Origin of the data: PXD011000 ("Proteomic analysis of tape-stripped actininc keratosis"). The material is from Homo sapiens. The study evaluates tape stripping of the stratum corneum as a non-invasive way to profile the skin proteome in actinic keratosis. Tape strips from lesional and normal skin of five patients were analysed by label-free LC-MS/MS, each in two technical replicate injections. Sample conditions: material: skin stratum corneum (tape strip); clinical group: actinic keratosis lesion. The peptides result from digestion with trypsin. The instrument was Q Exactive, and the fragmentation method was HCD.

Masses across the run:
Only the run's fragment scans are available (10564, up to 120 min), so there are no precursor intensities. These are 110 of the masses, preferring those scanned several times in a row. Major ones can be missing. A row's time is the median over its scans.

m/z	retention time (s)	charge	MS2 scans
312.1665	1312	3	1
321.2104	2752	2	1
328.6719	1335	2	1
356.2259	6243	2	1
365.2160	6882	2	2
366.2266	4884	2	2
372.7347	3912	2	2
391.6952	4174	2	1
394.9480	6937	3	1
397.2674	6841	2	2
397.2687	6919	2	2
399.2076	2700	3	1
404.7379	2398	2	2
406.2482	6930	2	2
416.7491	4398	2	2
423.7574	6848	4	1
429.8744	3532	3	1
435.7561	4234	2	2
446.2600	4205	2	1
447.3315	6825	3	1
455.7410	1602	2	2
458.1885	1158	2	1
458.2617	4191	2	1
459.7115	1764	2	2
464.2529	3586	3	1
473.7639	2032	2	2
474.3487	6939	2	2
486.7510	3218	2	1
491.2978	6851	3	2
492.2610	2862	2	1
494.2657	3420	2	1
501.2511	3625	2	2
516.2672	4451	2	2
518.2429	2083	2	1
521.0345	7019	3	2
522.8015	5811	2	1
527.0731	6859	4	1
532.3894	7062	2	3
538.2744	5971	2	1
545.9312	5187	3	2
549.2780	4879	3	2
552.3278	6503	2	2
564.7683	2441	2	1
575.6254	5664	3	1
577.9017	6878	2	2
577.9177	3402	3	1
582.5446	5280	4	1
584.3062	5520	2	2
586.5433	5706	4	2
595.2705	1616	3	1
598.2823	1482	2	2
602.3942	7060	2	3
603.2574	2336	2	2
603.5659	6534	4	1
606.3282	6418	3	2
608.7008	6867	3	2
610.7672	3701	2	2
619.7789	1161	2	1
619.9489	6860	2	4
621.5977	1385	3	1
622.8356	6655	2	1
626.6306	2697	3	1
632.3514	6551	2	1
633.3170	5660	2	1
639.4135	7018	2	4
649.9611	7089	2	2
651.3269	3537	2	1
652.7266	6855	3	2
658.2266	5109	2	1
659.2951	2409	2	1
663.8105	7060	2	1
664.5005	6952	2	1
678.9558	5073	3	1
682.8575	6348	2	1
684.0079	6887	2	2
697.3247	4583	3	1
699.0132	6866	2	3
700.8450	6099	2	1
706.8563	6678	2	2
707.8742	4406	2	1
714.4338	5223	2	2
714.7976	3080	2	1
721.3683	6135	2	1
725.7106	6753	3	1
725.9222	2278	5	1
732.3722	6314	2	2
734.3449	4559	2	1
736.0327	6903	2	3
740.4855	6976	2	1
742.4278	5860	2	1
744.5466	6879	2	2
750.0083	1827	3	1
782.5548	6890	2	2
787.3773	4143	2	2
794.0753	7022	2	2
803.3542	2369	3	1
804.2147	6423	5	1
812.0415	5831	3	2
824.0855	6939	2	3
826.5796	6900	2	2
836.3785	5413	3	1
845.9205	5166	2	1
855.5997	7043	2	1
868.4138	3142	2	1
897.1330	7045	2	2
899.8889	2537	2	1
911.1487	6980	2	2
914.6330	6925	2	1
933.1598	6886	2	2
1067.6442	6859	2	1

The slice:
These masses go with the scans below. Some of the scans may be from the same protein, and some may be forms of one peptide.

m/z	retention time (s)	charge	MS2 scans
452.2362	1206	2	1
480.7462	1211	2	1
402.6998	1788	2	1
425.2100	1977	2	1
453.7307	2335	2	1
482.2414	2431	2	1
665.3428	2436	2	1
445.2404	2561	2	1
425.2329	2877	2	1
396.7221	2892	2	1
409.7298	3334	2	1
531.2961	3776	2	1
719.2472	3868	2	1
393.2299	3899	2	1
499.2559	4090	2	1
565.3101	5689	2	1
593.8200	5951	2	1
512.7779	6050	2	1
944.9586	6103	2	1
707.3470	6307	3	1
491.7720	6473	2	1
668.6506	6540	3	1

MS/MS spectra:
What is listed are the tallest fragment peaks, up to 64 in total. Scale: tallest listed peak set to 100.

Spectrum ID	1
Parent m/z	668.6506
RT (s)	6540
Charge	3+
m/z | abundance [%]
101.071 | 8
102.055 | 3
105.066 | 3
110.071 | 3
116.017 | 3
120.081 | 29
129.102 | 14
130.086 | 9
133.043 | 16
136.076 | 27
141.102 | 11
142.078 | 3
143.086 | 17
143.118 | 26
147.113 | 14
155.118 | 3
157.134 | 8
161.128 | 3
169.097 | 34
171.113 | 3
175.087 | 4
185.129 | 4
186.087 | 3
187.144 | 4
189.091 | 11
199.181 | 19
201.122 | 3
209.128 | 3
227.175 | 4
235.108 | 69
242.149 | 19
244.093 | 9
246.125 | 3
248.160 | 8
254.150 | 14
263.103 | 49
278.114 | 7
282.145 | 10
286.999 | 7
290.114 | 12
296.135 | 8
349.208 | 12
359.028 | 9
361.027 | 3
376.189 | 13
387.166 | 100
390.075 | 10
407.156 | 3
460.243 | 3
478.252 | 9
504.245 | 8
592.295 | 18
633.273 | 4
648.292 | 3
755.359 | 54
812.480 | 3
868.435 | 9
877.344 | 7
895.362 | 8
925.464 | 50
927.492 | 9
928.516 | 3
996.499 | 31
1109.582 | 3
Top hit: DFLQGSSC[+57.0215]IAGIYNETTK
ID confidence: 0.99
From: Desmoplakin (DSP, P15924)
Peak assignments: 101.071 imm. Q | 102.055 imm. E | 120.081 imm. F | 129.102 y1-H2O | 130.086 y1-NH3 | 133.043 imm. C(cam) | 136.076 imm. Y | 143.118 internal-GI-CO | 147.113 y1 | 157.134 internal-IA-CO | 171.113 internal-GI | 185.129 internal-IA | 186.087 internal-QG | 235.108 a2 | 242.149 internal-LQ | 244.093 internal-NE | 248.160 y2 | 263.103 b2 | 278.114 internal-YN | 349.208 y3 | 376.189 b3 | 407.156 internal-YNE | 460.243 y4-H2O | 478.252 y4 | 504.245 b4 | 592.295 y5 | 755.359 y6 | 868.435 y7 | 877.344 b8-H2O | 895.362 b8 | 925.464 y8 | 996.499 y9 | 1109.582 y10

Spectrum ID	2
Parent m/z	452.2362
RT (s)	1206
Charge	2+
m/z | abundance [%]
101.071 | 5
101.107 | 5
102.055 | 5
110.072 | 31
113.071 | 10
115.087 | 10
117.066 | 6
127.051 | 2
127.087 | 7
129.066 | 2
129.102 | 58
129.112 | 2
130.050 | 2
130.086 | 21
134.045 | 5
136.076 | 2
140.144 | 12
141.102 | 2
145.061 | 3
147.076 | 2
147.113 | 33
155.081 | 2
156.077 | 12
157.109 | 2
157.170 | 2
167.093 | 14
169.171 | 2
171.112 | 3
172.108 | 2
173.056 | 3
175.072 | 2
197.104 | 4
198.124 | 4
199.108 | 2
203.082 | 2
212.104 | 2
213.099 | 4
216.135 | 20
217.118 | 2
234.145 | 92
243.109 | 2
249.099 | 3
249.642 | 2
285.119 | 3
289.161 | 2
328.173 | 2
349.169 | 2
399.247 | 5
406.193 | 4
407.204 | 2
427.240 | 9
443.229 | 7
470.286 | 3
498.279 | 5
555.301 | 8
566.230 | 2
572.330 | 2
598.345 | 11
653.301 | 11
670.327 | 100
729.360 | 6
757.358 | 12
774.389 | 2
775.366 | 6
Top hit: RGNVAGDSK
ID confidence: 0.99
From: Elongation factor 1-alpha 1 (EEF1A1, P68104) (or a close relative)
Peak assignments: 101.071 internal-AG-CO | 101.107 imm. K | 129.066 internal-AG | 129.102 y1-H2O | 129.112 a1 | 130.086 y1-NH3 | 145.061 internal-GD-CO | 147.113 y1 | 171.112 internal-VA | 173.056 internal-GD | 197.104 b2-NH3 | 216.135 y2-H2O | 217.118 y2-NH3 | 234.145 y2 | 249.642 b5 2+ | 328.173 b3 | 349.169 y3 | 399.247 a4 | 406.193 y4 | 427.240 b4 | 443.229 parent-H2O 2+ | 470.286 a5 | 498.279 b5 | 555.301 b6 | 653.301 b7-NH3 | 670.327 b7 | 729.360 y8-H2O | 757.358 b8

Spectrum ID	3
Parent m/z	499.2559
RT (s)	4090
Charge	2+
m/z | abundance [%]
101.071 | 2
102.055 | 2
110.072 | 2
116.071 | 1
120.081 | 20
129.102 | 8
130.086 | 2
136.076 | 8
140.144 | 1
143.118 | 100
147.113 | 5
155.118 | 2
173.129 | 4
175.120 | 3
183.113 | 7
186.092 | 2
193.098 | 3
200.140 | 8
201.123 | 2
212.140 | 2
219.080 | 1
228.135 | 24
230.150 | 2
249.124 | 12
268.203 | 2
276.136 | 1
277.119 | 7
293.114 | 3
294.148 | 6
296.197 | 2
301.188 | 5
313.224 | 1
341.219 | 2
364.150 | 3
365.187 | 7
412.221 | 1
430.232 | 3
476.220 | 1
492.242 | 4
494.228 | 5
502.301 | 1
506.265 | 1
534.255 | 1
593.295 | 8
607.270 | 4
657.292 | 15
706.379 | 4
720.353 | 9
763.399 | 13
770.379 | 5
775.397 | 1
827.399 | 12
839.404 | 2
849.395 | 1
Top hit: [+57.0215]-LGIYEAM[+15.9949]K
ID confidence: 0.90
From: Desmoplakin (DSP, P15924)
Peak assignments: 102.055 imm. E | 129.102 y1-H2O | 130.086 y1-NH3 | 136.076 imm. Y | 143.118 a1 | 147.113 y1 | 200.140 a2 | 219.080 internal-AM[+15.9949] | 228.135 b2 | 230.150 y2-CH4SO | 276.136 y2-H2O | 277.119 y2-NH3 | 293.114 internal-YE | 294.148 y2 | 301.188 y3-CH4SO | 313.224 a3 | 341.219 b3 | 364.150 internal-YEA | 365.187 y3 | 430.232 y4-CH4SO | 476.220 y4-H2O | 494.228 y4 | 593.295 y5-CH4SO | 657.292 y5 | 706.379 y6-CH4SO | 763.399 y7-CH4SO | 770.379 y6 | 827.399 y7

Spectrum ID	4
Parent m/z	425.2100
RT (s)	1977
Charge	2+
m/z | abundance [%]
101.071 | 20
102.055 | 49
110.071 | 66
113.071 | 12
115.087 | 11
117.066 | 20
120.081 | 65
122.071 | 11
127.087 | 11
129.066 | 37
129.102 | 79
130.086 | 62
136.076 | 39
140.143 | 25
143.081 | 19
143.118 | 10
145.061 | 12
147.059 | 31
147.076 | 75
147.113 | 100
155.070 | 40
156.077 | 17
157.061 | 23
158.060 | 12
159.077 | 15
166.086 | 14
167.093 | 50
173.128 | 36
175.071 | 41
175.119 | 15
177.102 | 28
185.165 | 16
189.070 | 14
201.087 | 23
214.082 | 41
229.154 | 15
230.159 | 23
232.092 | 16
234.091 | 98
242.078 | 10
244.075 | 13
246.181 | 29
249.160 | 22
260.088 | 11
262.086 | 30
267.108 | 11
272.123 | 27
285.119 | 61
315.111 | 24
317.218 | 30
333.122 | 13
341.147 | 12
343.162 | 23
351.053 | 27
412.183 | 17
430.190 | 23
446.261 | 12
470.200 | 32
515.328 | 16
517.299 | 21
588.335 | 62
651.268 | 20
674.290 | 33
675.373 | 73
Top hit: [+43.0058]-MSAAEAVK
ID confidence: 0.90
From: Desmoplakin (DSP, P15924)
Peak assignments: 102.055 imm. E | 129.102 y1-H2O | 130.086 y1-NH3 | 147.059 a1 | 147.113 y1 | 229.154 y2-NH3 | 234.091 a2 | 244.075 b2-H2O | 246.181 y2 | 262.086 b2 | 272.123 internal-AAE | 315.111 b3-H2O | 317.218 y3 | 333.122 b3 | 343.162 internal-AAEA | 446.261 y4 | 517.299 y5 | 588.335 y6 | 675.373 y7

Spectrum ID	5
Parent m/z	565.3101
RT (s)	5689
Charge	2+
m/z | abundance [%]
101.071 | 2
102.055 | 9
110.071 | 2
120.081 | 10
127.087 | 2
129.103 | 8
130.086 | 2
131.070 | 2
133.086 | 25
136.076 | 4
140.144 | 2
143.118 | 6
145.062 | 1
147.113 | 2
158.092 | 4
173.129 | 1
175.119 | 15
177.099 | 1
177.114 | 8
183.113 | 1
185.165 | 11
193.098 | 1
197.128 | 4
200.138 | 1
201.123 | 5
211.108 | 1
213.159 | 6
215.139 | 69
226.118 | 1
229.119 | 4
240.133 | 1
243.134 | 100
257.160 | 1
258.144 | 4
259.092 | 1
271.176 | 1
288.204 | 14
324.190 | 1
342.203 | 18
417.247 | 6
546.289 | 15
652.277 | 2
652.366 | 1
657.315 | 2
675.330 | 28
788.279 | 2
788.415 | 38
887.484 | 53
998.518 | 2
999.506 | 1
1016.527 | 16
Top hit: IEVLEEELR
ID confidence: 0.99
From: Desmoplakin (DSP, P15924)
Peak assignments: 102.055 imm. E | 158.092 y1-NH3 | 175.119 y1 | 185.165 internal-VL-CO | 201.123 internal-EV-CO | 211.108 internal-EV-H2O | 213.159 internal-VL | 215.139 a2 | 229.119 internal-EV | 243.134 b2 | 259.092 internal-EE | 271.176 y2-NH3 | 288.204 y2 | 324.190 b3-H2O | 342.203 b3 | 417.247 y3 | 546.289 y4 | 657.315 y5-H2O | 675.330 y5 | 788.415 y6 | 887.484 y7 | 998.518 y8-H2O | 999.506 y8-NH3 | 1016.527 y8

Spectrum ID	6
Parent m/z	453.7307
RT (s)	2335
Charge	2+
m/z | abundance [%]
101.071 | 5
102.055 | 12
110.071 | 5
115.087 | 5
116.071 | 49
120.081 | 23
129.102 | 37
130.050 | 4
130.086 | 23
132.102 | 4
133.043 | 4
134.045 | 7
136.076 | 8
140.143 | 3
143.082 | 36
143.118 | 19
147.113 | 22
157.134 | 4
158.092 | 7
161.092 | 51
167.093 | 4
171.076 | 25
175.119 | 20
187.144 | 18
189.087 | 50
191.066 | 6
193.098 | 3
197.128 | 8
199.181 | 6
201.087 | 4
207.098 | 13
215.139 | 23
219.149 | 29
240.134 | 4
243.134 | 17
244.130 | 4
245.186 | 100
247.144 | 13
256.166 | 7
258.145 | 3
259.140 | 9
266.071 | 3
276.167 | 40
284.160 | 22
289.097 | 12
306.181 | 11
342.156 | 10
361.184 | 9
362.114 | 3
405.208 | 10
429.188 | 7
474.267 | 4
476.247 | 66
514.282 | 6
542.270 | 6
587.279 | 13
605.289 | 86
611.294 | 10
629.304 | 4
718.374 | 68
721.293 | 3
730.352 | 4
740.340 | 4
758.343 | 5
Top hit: STLEAETR
ID confidence: 0.99
From: Desmoplakin (DSP, P15924)
Peak assignments: 102.055 imm. E | 158.092 y1-NH3 | 161.092 a2 | 171.076 b2-H2O | 175.119 y1 | 187.144 internal-TL-CO | 189.087 b2 | 197.128 internal-TL-H2O | 201.087 internal-EA | 215.139 internal-TL | 243.134 internal-LE | 259.140 y2-NH3 | 276.167 y2 | 284.160 b3-H2O | 405.208 y3 | 476.247 y4 | 587.279 y5-H2O | 605.289 y5 | 718.374 y6

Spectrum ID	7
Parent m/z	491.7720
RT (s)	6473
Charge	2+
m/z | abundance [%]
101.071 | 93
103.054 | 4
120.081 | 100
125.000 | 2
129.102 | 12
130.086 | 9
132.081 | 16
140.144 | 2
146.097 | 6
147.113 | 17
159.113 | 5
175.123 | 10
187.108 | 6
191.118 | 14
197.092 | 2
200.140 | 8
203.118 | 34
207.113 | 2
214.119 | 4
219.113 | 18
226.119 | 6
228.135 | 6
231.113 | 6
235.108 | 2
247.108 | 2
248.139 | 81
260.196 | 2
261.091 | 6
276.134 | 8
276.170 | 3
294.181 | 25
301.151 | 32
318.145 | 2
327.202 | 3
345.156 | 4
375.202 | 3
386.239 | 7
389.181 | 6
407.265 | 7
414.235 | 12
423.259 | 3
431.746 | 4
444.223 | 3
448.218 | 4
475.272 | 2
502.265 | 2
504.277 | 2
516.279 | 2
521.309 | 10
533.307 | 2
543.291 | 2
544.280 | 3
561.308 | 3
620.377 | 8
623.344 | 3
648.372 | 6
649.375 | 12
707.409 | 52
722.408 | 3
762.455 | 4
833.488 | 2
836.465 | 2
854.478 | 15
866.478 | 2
Top hit: [+57.0215]-AFSVNIFK
ID confidence: 0.90
From: Lysosome-associated membrane glycoprotein 1 (LAMP1, P11279)
Peak assignments: 101.071 a1 | 120.081 imm. F | 129.102 y1-H2O | 130.086 y1-NH3 | 147.113 y1 | 159.113 internal-SV-CO | 187.108 internal-SV | 200.140 internal-NI-CO | 207.113 internal-FS-CO | 214.119 internal-VN | 228.135 internal-NI | 235.108 internal-FS | 248.139 a2 | 276.134 b2 | 276.170 y2-H2O | 294.181 y2 | 301.151 internal-SVN | 327.202 internal-VNI | 345.156 b3-H2O | 375.202 internal-NIF | 407.265 y3 | 414.235 internal-SVNI | 444.223 b4-H2O | 448.218 internal-FSVN | 504.277 y4-NH3 | 521.309 y4 | 620.377 y5 | 707.409 y6 | 836.465 y7-H2O | 854.478 y7

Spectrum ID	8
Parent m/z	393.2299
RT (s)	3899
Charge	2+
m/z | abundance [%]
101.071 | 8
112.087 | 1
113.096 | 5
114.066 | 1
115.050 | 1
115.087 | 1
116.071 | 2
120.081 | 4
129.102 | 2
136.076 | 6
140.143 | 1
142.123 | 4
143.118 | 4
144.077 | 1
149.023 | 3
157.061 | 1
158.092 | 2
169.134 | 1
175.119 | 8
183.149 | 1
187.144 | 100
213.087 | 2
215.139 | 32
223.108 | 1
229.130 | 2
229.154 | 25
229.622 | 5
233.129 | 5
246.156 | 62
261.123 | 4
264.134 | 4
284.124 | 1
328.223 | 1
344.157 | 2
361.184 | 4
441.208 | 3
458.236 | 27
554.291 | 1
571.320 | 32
Top hit: TILPDAR
ID confidence: 0.98
From: Lysosome-associated membrane glycoprotein 1 (LAMP1, P11279)
Peak assignments: 112.087 imm. R-NH3 | 158.092 y1-NH3 | 175.119 y1 | 187.144 a2 | 213.087 internal-PD | 215.139 b2 | 229.130 y2-NH3 | 229.622 y4 2+ | 246.156 y2 | 284.124 internal-PDA | 328.223 b3 | 344.157 y3-NH3 | 361.184 y3 | 441.208 y4-NH3 | 458.236 y4 | 554.291 y5-NH3 | 571.320 y5

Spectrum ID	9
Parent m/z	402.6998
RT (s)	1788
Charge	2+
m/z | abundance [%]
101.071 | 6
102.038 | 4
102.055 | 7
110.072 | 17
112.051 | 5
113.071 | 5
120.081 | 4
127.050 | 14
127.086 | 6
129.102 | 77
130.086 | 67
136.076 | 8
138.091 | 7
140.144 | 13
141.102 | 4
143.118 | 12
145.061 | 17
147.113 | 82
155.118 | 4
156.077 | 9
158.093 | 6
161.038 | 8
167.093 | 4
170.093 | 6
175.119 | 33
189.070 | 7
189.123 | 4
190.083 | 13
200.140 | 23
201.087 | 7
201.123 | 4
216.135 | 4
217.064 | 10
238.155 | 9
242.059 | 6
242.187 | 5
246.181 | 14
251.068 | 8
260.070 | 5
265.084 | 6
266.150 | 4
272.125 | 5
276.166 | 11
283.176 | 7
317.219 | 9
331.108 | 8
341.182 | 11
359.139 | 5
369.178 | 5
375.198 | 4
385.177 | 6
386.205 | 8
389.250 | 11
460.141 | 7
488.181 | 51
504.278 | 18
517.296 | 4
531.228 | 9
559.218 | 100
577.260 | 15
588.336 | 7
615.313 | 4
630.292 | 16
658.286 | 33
Relative to scan 4, this peptide measures about 45.02 Da lighter. Shared peaks include that scan's y1, y2, y3, y5 and y6. Shifted by that mass: scan 4's b2 to 217.064.
Top hit: M[+15.9949]S[-18.0106]AAEAVK
ID confidence: 0.90
From: Desmoplakin (DSP, P15924)
Peak assignments: 102.055 imm. E | 129.102 y1-H2O | 130.086 y1-NH3 | 147.113 y1 | 189.070 a2 | 201.087 internal-AE | 217.064 b2 | 246.181 y2 | 272.125 internal-AAE | 317.219 y3 | 359.139 b4 | 488.181 b5 | 517.296 y5 | 559.218 b6 | 588.336 y6 | 630.292 a7 | 658.286 b7

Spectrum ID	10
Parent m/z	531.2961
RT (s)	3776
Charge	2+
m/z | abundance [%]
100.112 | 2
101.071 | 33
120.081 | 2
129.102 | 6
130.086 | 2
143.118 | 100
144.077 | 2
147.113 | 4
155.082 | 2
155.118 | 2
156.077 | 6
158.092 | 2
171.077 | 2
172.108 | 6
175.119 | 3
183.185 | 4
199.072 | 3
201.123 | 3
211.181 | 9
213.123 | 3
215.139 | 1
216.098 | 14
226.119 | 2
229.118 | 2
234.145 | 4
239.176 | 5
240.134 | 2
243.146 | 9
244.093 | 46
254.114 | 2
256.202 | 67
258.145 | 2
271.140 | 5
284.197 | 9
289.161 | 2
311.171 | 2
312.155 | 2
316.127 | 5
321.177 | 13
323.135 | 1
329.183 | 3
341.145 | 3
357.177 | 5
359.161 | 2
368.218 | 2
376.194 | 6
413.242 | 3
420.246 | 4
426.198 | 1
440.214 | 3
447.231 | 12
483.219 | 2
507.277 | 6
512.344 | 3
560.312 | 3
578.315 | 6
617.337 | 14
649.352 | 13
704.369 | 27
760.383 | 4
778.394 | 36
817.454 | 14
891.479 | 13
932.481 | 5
Top hit: [+57.0215]-LLEAASVSSK
ID confidence: 0.85
From: Desmoplakin (DSP, P15924)
Peak assignments: 129.102 y1-H2O | 130.086 y1-NH3 | 143.118 a1 | 147.113 y1 | 234.145 y2 | 240.134 internal-ASV-H2O | 256.202 a2 | 258.145 internal-ASV | 284.197 b2 | 321.177 y3 | 329.183 internal-AASV | 413.242 b3 | 420.246 y4 | 507.277 y5 | 578.315 y6 | 649.352 y7 | 760.383 y8-H2O | 778.394 y8 | 891.479 y9

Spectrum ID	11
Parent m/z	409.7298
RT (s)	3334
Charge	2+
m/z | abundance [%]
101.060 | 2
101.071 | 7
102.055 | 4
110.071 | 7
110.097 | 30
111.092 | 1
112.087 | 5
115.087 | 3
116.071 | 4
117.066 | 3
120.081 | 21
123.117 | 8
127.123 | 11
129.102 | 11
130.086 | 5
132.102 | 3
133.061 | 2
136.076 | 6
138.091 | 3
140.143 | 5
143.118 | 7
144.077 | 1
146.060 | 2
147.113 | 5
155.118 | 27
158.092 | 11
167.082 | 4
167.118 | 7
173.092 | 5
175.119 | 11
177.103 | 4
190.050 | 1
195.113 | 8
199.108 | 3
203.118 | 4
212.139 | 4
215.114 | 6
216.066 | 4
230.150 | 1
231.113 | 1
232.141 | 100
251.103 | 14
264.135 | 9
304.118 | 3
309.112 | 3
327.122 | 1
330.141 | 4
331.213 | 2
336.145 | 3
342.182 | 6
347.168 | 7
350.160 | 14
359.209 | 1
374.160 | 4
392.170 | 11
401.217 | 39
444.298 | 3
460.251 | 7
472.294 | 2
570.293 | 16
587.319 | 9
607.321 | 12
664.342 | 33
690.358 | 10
Top hit: [+26.0157]-KGFIDGR
ID confidence: 0.90
From: Desmoplakin (DSP, P15924)
Peak assignments: 112.087 imm. R-NH3 | 120.081 imm. F | 127.123 a1 | 155.118 b1 | 158.092 y1-NH3 | 175.119 y1 | 195.113 b2-NH3 | 212.139 b2 | 215.114 y2-NH3 | 232.141 y2 | 330.141 y3-NH3 | 331.213 a3 | 342.182 b3-NH3 | 347.168 y3 | 359.209 b3 | 401.217 parent-NH3 2+ | 444.298 a4 | 460.251 y4 | 472.294 b4 | 570.293 b5-NH3 | 587.319 b5 | 607.321 y5 | 664.342 y6

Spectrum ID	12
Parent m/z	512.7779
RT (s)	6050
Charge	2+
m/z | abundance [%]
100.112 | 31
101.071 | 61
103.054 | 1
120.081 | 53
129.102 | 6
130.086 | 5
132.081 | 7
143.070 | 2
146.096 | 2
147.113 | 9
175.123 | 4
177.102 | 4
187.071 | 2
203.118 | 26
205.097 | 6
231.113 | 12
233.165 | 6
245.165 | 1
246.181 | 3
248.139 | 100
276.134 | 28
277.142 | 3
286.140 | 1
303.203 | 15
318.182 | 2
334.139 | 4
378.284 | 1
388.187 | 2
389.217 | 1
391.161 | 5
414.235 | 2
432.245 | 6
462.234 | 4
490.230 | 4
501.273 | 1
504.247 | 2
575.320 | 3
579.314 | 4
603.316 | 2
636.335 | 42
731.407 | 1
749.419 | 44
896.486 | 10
Top hit: [+57.0215]-AFIGFEGVK
ID confidence: 0.85
From: Desmoplakin (DSP, P15924)
Peak assignments: 101.071 a1 | 120.081 imm. F | 129.102 y1-H2O | 130.086 y1-NH3 | 147.113 y1 | 177.102 internal-GF-CO | 187.071 internal-EG | 205.097 internal-GF | 246.181 y2 | 248.139 a2 | 276.134 b2 | 286.140 internal-EGV | 303.203 y3 | 318.182 internal-FIG | 334.139 internal-GFE | 389.217 b3 | 391.161 internal-GFEG | 414.235 y4-H2O | 432.245 y4 | 579.314 y5 | 636.335 y6 | 731.407 y7-H2O | 749.419 y7 | 896.486 y8

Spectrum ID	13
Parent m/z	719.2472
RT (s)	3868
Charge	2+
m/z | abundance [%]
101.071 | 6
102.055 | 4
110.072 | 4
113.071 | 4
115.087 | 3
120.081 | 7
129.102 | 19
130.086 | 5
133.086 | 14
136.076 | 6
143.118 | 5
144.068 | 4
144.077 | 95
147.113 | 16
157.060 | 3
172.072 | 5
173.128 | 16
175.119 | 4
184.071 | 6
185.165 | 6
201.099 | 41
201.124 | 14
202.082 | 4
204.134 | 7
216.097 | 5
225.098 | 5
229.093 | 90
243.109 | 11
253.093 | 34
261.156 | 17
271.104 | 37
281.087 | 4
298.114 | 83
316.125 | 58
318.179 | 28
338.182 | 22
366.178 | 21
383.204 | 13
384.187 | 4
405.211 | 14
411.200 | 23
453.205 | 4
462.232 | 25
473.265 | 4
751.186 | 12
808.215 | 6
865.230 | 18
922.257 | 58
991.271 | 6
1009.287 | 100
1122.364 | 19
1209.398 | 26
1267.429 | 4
Top hit: none found

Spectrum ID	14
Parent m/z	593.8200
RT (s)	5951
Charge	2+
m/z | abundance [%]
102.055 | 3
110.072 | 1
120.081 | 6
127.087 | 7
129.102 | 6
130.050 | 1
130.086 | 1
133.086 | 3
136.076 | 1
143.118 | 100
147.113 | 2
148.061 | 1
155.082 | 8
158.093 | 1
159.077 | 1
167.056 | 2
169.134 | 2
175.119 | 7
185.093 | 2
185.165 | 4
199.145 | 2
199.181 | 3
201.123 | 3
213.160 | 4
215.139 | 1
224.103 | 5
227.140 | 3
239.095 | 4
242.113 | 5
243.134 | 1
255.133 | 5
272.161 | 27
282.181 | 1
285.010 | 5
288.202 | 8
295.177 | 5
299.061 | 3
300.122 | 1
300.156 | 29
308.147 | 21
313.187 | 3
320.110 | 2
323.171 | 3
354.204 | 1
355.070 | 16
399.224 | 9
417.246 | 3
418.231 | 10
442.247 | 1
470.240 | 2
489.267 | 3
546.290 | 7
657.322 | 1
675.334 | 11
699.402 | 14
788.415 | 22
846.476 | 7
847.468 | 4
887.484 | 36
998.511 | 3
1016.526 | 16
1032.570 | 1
Relative to scan 5, this peptide measures about 57.02 Da heavier. The peaks in common include that scan's y1, y2, y3, y4, y5, y6, y7 and y8. Shifted by that mass: scan 5's b2 to 300.156, b3 to 399.224.
Top hit: [+57.0215]-IEVLEEELR
ID confidence: 0.85
From: Desmoplakin (DSP, P15924)
Peak assignments: 102.055 imm. E | 143.118 a1 | 158.093 y1-NH3 | 175.119 y1 | 185.165 internal-VL-CO | 213.160 internal-VL | 215.139 internal-LE-CO | 243.134 internal-LE | 272.161 a2 | 288.202 y2 | 300.156 b2 | 399.224 b3 | 417.246 y3 | 546.290 y4 | 657.322 y5-H2O | 675.334 y5 | 788.415 y6 | 887.484 y7 | 998.511 y8-H2O | 1016.526 y8

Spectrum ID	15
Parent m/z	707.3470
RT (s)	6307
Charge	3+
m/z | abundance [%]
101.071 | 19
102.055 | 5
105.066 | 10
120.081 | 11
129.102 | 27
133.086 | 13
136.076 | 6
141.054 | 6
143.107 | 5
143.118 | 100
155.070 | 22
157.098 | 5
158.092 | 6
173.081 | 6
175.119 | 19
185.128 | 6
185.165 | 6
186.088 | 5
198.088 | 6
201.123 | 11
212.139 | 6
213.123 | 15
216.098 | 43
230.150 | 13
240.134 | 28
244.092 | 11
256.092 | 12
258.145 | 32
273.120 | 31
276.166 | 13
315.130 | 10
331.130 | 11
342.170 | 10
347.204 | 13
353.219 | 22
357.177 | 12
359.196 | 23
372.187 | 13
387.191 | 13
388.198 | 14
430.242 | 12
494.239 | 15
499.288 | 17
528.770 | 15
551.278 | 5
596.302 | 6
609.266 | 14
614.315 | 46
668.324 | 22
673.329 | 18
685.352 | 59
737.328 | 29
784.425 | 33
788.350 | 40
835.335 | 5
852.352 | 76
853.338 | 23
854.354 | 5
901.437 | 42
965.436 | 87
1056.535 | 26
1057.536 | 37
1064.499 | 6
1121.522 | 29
Top hit: [+57.0215]-LSLQDAVSQGVIDQDM[+15.9949]ATR
ID confidence: 0.75
From: Desmoplakin (DSP, P15924), if the peptide is right
Peak assignments: 101.071 imm. Q | 129.102 internal-GV-CO | 143.118 a1 | 157.098 internal-GV | 158.092 y1-NH3 | 175.119 y1 | 186.088 internal-QG | 198.088 internal-SQ-H2O | 201.123 internal-SL | 216.098 internal-SQ | 230.150 a2 | 240.134 b2-H2O | 244.092 internal-QD | 258.145 b2 | 273.120 internal-SQG | 276.166 y2 | 315.130 internal-QDA | 347.204 y3 | 353.219 b3-H2O | 357.177 internal-LQD | 372.187 internal-VSQG | 430.242 y4-CH4SO | 494.239 y4 | 499.288 b4 | 596.302 b5-H2O | 609.266 y5 | 614.315 b5 | 668.324 b6-NH3 | 673.329 y6-CH4SO | 685.352 b6 | 737.328 y6 | 784.425 b7 | 788.350 y7-CH4SO | 852.352 y7 | 901.437 y8-CH4SO | 965.436 y8 | 1056.535 b10 | 1064.499 y9 | 1121.522 y10

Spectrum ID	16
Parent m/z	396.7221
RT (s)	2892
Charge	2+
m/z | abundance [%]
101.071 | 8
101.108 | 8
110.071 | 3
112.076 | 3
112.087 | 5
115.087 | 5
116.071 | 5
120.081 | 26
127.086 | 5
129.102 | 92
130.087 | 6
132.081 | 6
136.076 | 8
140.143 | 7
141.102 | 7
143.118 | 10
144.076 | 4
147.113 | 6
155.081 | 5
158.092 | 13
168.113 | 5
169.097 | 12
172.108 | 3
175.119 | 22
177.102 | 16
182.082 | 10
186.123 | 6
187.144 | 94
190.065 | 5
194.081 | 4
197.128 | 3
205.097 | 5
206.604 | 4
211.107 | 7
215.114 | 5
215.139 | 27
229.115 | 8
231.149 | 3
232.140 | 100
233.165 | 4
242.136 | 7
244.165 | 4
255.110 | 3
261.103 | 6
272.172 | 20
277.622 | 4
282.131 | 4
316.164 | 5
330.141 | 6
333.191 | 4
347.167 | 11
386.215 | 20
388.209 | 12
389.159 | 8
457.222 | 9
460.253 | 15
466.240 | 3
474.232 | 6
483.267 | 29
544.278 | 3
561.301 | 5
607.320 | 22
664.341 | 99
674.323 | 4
Compared with scan 11, this peptide measures about 26.02 Da lighter. The peaks in common include scan 11's y1, y2, y3, y4, y5 and y6. Moved by the same mass: scan 11's b2 to 186.123, b3 to 333.191, b5 to 561.301.
Top hit: KGFIDGR
ID confidence: 0.99
From: Desmoplakin (DSP, P15924)
Peak assignments: 101.108 a1 | 112.087 imm. R-NH3 | 120.081 imm. F | 158.092 y1-NH3 | 168.113 b2-H2O | 169.097 b2-NH3 | 175.119 y1 | 177.102 internal-GF-CO | 186.123 b2 | 205.097 internal-GF | 215.114 y2-NH3 | 232.140 y2 | 316.164 b3-NH3 | 330.141 y3-NH3 | 333.191 b3 | 347.167 y3 | 388.209 parent-NH3 2+ | 460.253 y4 | 544.278 b5-NH3 | 561.301 b5 | 607.320 y5 | 664.341 y6

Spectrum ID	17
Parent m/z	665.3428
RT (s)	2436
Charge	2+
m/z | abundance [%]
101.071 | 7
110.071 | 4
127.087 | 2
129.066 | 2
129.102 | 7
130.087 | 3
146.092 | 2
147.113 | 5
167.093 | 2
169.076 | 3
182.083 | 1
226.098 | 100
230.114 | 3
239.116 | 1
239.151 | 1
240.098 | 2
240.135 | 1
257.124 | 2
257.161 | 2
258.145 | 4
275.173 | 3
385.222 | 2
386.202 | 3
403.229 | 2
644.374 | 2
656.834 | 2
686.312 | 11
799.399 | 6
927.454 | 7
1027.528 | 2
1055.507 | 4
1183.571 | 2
Top hit: RVEE[+57.0215]DIQQQK
ID confidence: 0.25
Next best: [+57.0215]-RVEEDIQQQK [0.20]; RVE[+57.0215]EDIQQQK [0.15]; RVEED[+57.0215]IQQQK [0.10]
From: Desmoplakin (DSP, P15924), if the peptide is right
Peak assignments (first sequence): 101.071 imm. Q | 129.102 y1-H2O | 130.087 y1-NH3 | 147.113 y1 | 239.151 b2-NH3 | 257.161 y2-H2O | 258.145 y2-NH3 | 275.173 y2 | 385.222 b3 | 386.202 y3-NH3 | 403.229 y3 | 644.374 y5 | 656.834 parent-NH3 2+ | 686.312 b5 | 799.399 b6 | 927.454 b7 | 1055.507 b8 | 1183.571 b9

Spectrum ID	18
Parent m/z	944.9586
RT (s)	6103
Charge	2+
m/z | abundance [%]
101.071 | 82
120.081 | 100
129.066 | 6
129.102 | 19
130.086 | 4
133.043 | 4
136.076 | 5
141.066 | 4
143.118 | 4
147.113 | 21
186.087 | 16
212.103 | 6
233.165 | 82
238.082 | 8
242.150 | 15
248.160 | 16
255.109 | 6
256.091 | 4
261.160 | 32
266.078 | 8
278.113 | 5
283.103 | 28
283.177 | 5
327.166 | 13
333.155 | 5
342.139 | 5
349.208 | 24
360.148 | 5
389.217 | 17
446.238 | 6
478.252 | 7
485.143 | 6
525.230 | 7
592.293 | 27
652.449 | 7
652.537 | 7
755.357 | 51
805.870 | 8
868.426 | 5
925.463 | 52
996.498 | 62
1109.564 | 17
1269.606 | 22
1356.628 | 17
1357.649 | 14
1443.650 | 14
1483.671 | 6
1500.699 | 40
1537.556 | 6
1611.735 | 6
Relative to scan 1, this peptide measures about 115.03 Da lighter. The peaks in common include scan 1's y1, y2, y3, y4, y5, y6, y8 and y9. Shifted by that mass: scan 1's b3 to 261.160 (b2 here), b4 to 389.217 (b3 here).
Top hit: FLQGSSC[+57.0215]IAGIYNETTK
ID confidence: 0.99
From: Desmoplakin (DSP, P15924)
Peak assignments: 101.071 imm. Q | 120.081 imm. F | 129.066 internal-AG | 129.102 y1-H2O | 130.086 y1-NH3 | 133.043 imm. C(cam) | 136.076 imm. Y | 147.113 y1 | 186.087 internal-QG | 233.165 a2 | 242.150 internal-LQ | 248.160 y2 | 261.160 b2 | 278.113 internal-YN | 349.208 y3 | 389.217 b3 | 446.238 b4 | 478.252 y4 | 592.293 y5 | 755.357 y6 | 805.870 y15-H2O 2+ | 925.463 y8 | 996.498 y9 | 1269.606 y11 | 1356.628 y12 | 1483.671 y14-NH3 | 1500.699 y14 | 1611.735 y15-NH3

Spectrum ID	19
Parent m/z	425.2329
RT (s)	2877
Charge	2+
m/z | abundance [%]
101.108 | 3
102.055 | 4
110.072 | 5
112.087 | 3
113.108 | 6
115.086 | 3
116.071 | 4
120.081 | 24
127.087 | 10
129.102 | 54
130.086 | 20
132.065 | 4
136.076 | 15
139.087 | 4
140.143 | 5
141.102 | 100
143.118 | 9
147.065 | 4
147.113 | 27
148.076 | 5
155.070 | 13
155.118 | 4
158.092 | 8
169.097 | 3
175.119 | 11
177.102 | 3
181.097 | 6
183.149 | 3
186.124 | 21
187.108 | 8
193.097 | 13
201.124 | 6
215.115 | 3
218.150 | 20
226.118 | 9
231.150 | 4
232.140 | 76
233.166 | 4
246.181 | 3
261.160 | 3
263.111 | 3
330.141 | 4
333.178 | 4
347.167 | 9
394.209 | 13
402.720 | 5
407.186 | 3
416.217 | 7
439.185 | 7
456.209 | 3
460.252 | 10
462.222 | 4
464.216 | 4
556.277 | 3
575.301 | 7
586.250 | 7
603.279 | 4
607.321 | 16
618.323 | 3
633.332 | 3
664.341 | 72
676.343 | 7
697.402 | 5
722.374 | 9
Compared with scan 16, the neutral mass is about 57.02 Da heavier. Recurring here: scan 16's y1, y2, y3, y4, y5 and y6. Moved by the same mass: scan 16's b5 to 618.323.
Top hit: [+57.0215]-KGFIDGR
ID confidence: 0.85
Next best: K[+57.0215]GFIDGR [0.05]
From: Desmoplakin (DSP, P15924)
Peak assignments (first sequence): 101.108 imm. K | 112.087 imm. R-NH3 | 120.081 imm. F | 158.092 y1-NH3 | 175.119 y1 | 186.124 b1 | 215.115 y2-NH3 | 226.118 b2-NH3 | 232.140 y2 | 330.141 y3-NH3 | 347.167 y3 | 460.252 y4 | 607.321 y5 | 618.323 b5 | 664.341 y6

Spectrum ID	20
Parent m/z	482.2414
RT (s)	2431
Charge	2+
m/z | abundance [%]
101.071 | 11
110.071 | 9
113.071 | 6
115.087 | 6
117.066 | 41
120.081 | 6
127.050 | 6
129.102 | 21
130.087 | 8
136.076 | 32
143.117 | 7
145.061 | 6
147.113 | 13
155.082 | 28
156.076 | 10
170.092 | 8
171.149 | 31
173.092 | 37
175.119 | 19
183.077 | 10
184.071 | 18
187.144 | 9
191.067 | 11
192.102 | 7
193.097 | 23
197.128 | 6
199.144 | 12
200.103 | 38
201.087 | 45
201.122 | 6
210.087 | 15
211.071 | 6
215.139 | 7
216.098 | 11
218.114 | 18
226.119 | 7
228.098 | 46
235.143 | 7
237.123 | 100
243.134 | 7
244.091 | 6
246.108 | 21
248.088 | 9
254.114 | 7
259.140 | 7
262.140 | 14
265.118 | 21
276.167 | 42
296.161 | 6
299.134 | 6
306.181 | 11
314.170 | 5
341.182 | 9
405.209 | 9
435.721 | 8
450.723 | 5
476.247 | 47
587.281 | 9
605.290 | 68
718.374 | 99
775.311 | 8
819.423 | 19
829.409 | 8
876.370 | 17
Compared with scan 6, the neutral mass is about 57.02 Da heavier. The peaks in common include scan 6's y1, y2, y3, y4, y5 and y6. Shifted by that mass: scan 6's b2 to 246.108.
Top hit: [+57.0215]-STLEAETR
ID confidence: 0.90
From: Desmoplakin (DSP, P15924)
Peak assignments: 117.066 a1 | 145.061 b1 | 175.119 y1 | 218.114 a2 | 228.098 b2-H2O | 246.108 b2 | 259.140 y2-NH3 | 276.167 y2 | 296.161 internal-LEA-H2O | 314.170 internal-LEA | 341.182 b3-H2O | 405.209 y3 | 476.247 y4 | 587.281 y5-H2O | 605.290 y5 | 718.374 y6 | 819.423 y7

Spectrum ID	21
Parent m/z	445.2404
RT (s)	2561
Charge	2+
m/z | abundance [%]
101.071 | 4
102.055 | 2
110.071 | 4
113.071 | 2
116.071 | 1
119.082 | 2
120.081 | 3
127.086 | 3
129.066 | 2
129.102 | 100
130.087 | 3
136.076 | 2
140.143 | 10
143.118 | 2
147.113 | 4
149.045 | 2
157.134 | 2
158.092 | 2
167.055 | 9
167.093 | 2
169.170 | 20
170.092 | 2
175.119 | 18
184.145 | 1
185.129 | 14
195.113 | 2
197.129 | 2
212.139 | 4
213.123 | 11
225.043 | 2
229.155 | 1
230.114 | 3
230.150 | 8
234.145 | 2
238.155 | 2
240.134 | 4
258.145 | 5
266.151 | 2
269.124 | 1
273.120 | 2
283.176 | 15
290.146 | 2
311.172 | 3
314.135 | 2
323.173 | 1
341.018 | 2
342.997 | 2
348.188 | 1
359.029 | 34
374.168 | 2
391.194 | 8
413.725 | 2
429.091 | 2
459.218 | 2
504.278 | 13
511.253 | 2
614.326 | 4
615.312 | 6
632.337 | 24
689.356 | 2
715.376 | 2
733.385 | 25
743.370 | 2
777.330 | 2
Top hit: [+57.0215]-VTQLTDR
ID confidence: 0.85
From: Desmoplakin (DSP, P15924)
Peak assignments: 101.071 imm. Q | 129.102 a1 | 158.092 y1-NH3 | 175.119 y1 | 230.114 internal-TQ | 230.150 a2 | 240.134 b2-H2O | 258.145 b2 | 273.120 y2-NH3 | 290.146 y2 | 374.168 y3-NH3 | 391.194 y3 | 504.278 y4 | 614.326 y5-H2O | 615.312 y5-NH3 | 632.337 y5 | 733.385 y6

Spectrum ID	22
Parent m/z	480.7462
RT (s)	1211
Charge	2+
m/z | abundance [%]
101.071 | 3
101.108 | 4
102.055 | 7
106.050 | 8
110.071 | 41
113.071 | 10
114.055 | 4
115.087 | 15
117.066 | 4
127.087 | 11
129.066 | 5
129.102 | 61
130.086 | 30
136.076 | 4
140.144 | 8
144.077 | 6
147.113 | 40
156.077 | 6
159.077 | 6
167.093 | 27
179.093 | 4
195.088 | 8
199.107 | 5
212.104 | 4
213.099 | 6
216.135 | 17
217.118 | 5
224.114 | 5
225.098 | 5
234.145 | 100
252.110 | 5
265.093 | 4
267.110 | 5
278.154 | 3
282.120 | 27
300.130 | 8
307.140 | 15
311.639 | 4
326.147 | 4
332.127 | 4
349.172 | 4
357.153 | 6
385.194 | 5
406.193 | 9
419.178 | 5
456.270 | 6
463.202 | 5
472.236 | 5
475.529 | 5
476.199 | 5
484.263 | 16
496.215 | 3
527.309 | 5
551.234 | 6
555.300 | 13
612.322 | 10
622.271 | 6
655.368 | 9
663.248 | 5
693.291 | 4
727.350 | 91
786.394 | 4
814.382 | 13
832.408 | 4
Against scan 2, the neutral mass is about 57.02 Da heavier. The peaks in common include that scan's y1, y2, y3 and y4. Moved by the same mass, divided by the ion's charge: scan 2's b3 to 385.194, b4 to 484.263, b5 to 555.300, b5 2+ to 278.154, b6 to 612.322.
Top hit: [+57.0215]-RGNVAGDSK
ID confidence: 0.55
From: Elongation factor 1-alpha 1 (EEF1A1, P68104) (or a close relative), if the peptide is right
Peak assignments: 101.071 internal-AG-CO | 101.108 imm. K | 129.066 internal-AG | 129.102 y1-H2O | 130.086 y1-NH3 | 147.113 y1 | 195.088 y4-NH3 2+ | 216.135 y2-H2O | 217.118 y2-NH3 | 234.145 y2 | 278.154 b5 2+ | 349.172 y3 | 385.194 b3 | 406.193 y4 | 456.270 a4 | 472.236 parent-NH3 2+ | 484.263 b4 | 527.309 a5 | 555.300 b5 | 612.322 b6 | 727.350 b7 | 814.382 b8

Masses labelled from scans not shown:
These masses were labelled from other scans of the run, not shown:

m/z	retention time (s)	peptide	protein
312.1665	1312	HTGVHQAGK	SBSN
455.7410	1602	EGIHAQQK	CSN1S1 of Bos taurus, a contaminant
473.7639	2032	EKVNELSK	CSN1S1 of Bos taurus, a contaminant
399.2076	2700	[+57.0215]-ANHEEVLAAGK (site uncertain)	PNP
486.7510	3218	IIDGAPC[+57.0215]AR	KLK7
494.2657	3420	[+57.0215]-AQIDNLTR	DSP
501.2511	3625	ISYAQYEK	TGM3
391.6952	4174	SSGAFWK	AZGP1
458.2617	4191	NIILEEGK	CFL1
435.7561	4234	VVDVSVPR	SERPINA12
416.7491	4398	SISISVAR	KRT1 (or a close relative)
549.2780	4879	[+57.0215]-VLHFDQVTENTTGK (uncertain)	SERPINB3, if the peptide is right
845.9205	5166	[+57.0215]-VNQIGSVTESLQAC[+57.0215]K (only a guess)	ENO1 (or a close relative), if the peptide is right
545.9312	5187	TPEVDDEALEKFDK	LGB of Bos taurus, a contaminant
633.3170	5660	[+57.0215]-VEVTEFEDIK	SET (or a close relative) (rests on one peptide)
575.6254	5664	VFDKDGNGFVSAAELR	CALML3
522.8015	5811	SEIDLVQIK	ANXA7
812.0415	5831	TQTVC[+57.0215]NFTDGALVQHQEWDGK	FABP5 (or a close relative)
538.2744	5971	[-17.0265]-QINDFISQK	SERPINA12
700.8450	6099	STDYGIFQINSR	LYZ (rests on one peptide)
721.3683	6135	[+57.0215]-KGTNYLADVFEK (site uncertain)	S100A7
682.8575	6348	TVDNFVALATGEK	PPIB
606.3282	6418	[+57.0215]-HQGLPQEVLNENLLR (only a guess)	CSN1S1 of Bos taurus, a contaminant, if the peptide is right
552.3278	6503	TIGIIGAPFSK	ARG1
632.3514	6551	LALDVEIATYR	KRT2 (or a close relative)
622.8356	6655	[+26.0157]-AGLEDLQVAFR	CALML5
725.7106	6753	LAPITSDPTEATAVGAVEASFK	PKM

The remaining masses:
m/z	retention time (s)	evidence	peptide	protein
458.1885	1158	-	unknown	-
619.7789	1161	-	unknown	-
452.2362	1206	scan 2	RGNVAGDSK	EEF1A1 (or a close relative)
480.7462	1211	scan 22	[+57.0215]-RGNVAGDSK (uncertain)	EEF1A1 (or a close relative), if the peptide is right
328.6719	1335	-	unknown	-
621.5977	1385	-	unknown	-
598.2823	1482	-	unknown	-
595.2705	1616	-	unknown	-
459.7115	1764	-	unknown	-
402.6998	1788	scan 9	M[+15.9949]S[-18.0106]AAEAVK	DSP
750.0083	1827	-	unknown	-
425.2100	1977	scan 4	[+43.0058]-MSAAEAVK	DSP
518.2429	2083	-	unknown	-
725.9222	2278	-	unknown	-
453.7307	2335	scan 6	STLEAETR	DSP
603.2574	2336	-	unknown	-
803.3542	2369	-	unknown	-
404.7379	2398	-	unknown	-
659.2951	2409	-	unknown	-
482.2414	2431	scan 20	[+57.0215]-STLEAETR	DSP
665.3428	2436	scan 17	RVEE[+57.0215]DIQQQK (only a guess)	DSP, if the peptide is right
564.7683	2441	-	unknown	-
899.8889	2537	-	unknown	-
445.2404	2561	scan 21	[+57.0215]-VTQLTDR	DSP
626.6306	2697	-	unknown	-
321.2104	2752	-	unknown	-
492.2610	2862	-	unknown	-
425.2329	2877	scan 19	[+57.0215]-KGFIDGR (site uncertain)	DSP
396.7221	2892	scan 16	KGFIDGR	DSP
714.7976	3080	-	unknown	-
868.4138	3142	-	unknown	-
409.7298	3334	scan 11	[+26.0157]-KGFIDGR	DSP
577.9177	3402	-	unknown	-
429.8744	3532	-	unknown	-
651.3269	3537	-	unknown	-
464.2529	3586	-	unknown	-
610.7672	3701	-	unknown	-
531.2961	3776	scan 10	[+57.0215]-LLEAASVSSK	DSP
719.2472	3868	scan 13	unknown	-
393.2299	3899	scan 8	TILPDAR	LAMP1
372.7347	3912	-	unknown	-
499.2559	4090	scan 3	[+57.0215]-LGIYEAM[+15.9949]K	DSP
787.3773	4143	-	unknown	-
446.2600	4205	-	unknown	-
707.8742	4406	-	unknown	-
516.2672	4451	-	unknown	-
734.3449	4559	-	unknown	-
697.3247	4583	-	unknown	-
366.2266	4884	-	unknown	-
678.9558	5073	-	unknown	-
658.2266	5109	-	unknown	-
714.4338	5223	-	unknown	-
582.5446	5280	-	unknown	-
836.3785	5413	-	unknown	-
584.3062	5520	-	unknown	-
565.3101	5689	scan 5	IEVLEEELR	DSP
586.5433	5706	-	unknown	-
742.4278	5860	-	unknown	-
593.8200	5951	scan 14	[+57.0215]-IEVLEEELR	DSP
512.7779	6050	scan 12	[+57.0215]-AFIGFEGVK	DSP
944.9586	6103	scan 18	FLQGSSC[+57.0215]IAGIYNETTK	DSP
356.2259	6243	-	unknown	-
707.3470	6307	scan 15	[+57.0215]-LSLQDAVSQGVIDQDM[+15.9949]ATR (uncertain)	DSP, if the peptide is right
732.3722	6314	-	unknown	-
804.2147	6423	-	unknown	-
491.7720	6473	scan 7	[+57.0215]-AFSVNIFK	LAMP1
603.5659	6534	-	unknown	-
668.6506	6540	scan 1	DFLQGSSC[+57.0215]IAGIYNETTK	DSP
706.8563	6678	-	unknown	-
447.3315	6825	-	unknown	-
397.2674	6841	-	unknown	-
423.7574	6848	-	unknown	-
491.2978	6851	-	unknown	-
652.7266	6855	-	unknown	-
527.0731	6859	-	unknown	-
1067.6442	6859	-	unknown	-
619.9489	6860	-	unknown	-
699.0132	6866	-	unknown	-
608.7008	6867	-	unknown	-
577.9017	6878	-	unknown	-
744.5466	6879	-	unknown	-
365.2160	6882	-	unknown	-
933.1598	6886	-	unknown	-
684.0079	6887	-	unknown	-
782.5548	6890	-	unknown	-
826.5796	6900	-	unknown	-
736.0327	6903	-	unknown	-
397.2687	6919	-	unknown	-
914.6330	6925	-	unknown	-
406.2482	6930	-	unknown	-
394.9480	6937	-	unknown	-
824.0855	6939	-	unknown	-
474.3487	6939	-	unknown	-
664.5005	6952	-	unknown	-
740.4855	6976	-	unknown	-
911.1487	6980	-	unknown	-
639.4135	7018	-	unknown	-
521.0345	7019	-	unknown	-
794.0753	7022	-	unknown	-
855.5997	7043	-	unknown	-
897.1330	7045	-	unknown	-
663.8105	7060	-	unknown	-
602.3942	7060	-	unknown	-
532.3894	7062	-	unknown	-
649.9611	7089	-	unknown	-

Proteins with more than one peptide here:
- Scans 1, 3, 4, 5, 6, 9, 10, 11, 12, 14, 16, 18, 19, 20 and 21: 10 peptides of Desmoplakin (DSP, P15924). These scans cover residues 860-866, 1034-1042, 1841-1848, 2252-2269, 2272-2279, 2694-2702, 2707-2714, 2753-2759 and 2802-2811 of its 2871 residues. Scans 15 and 17 may belong here too.
- Scans 7 and 8: 2 peptides of Lysosome-associated membrane glycoprotein 1 (LAMP1, P11279). These scans cover residues 308-314 and 349-356 of its 417 residues.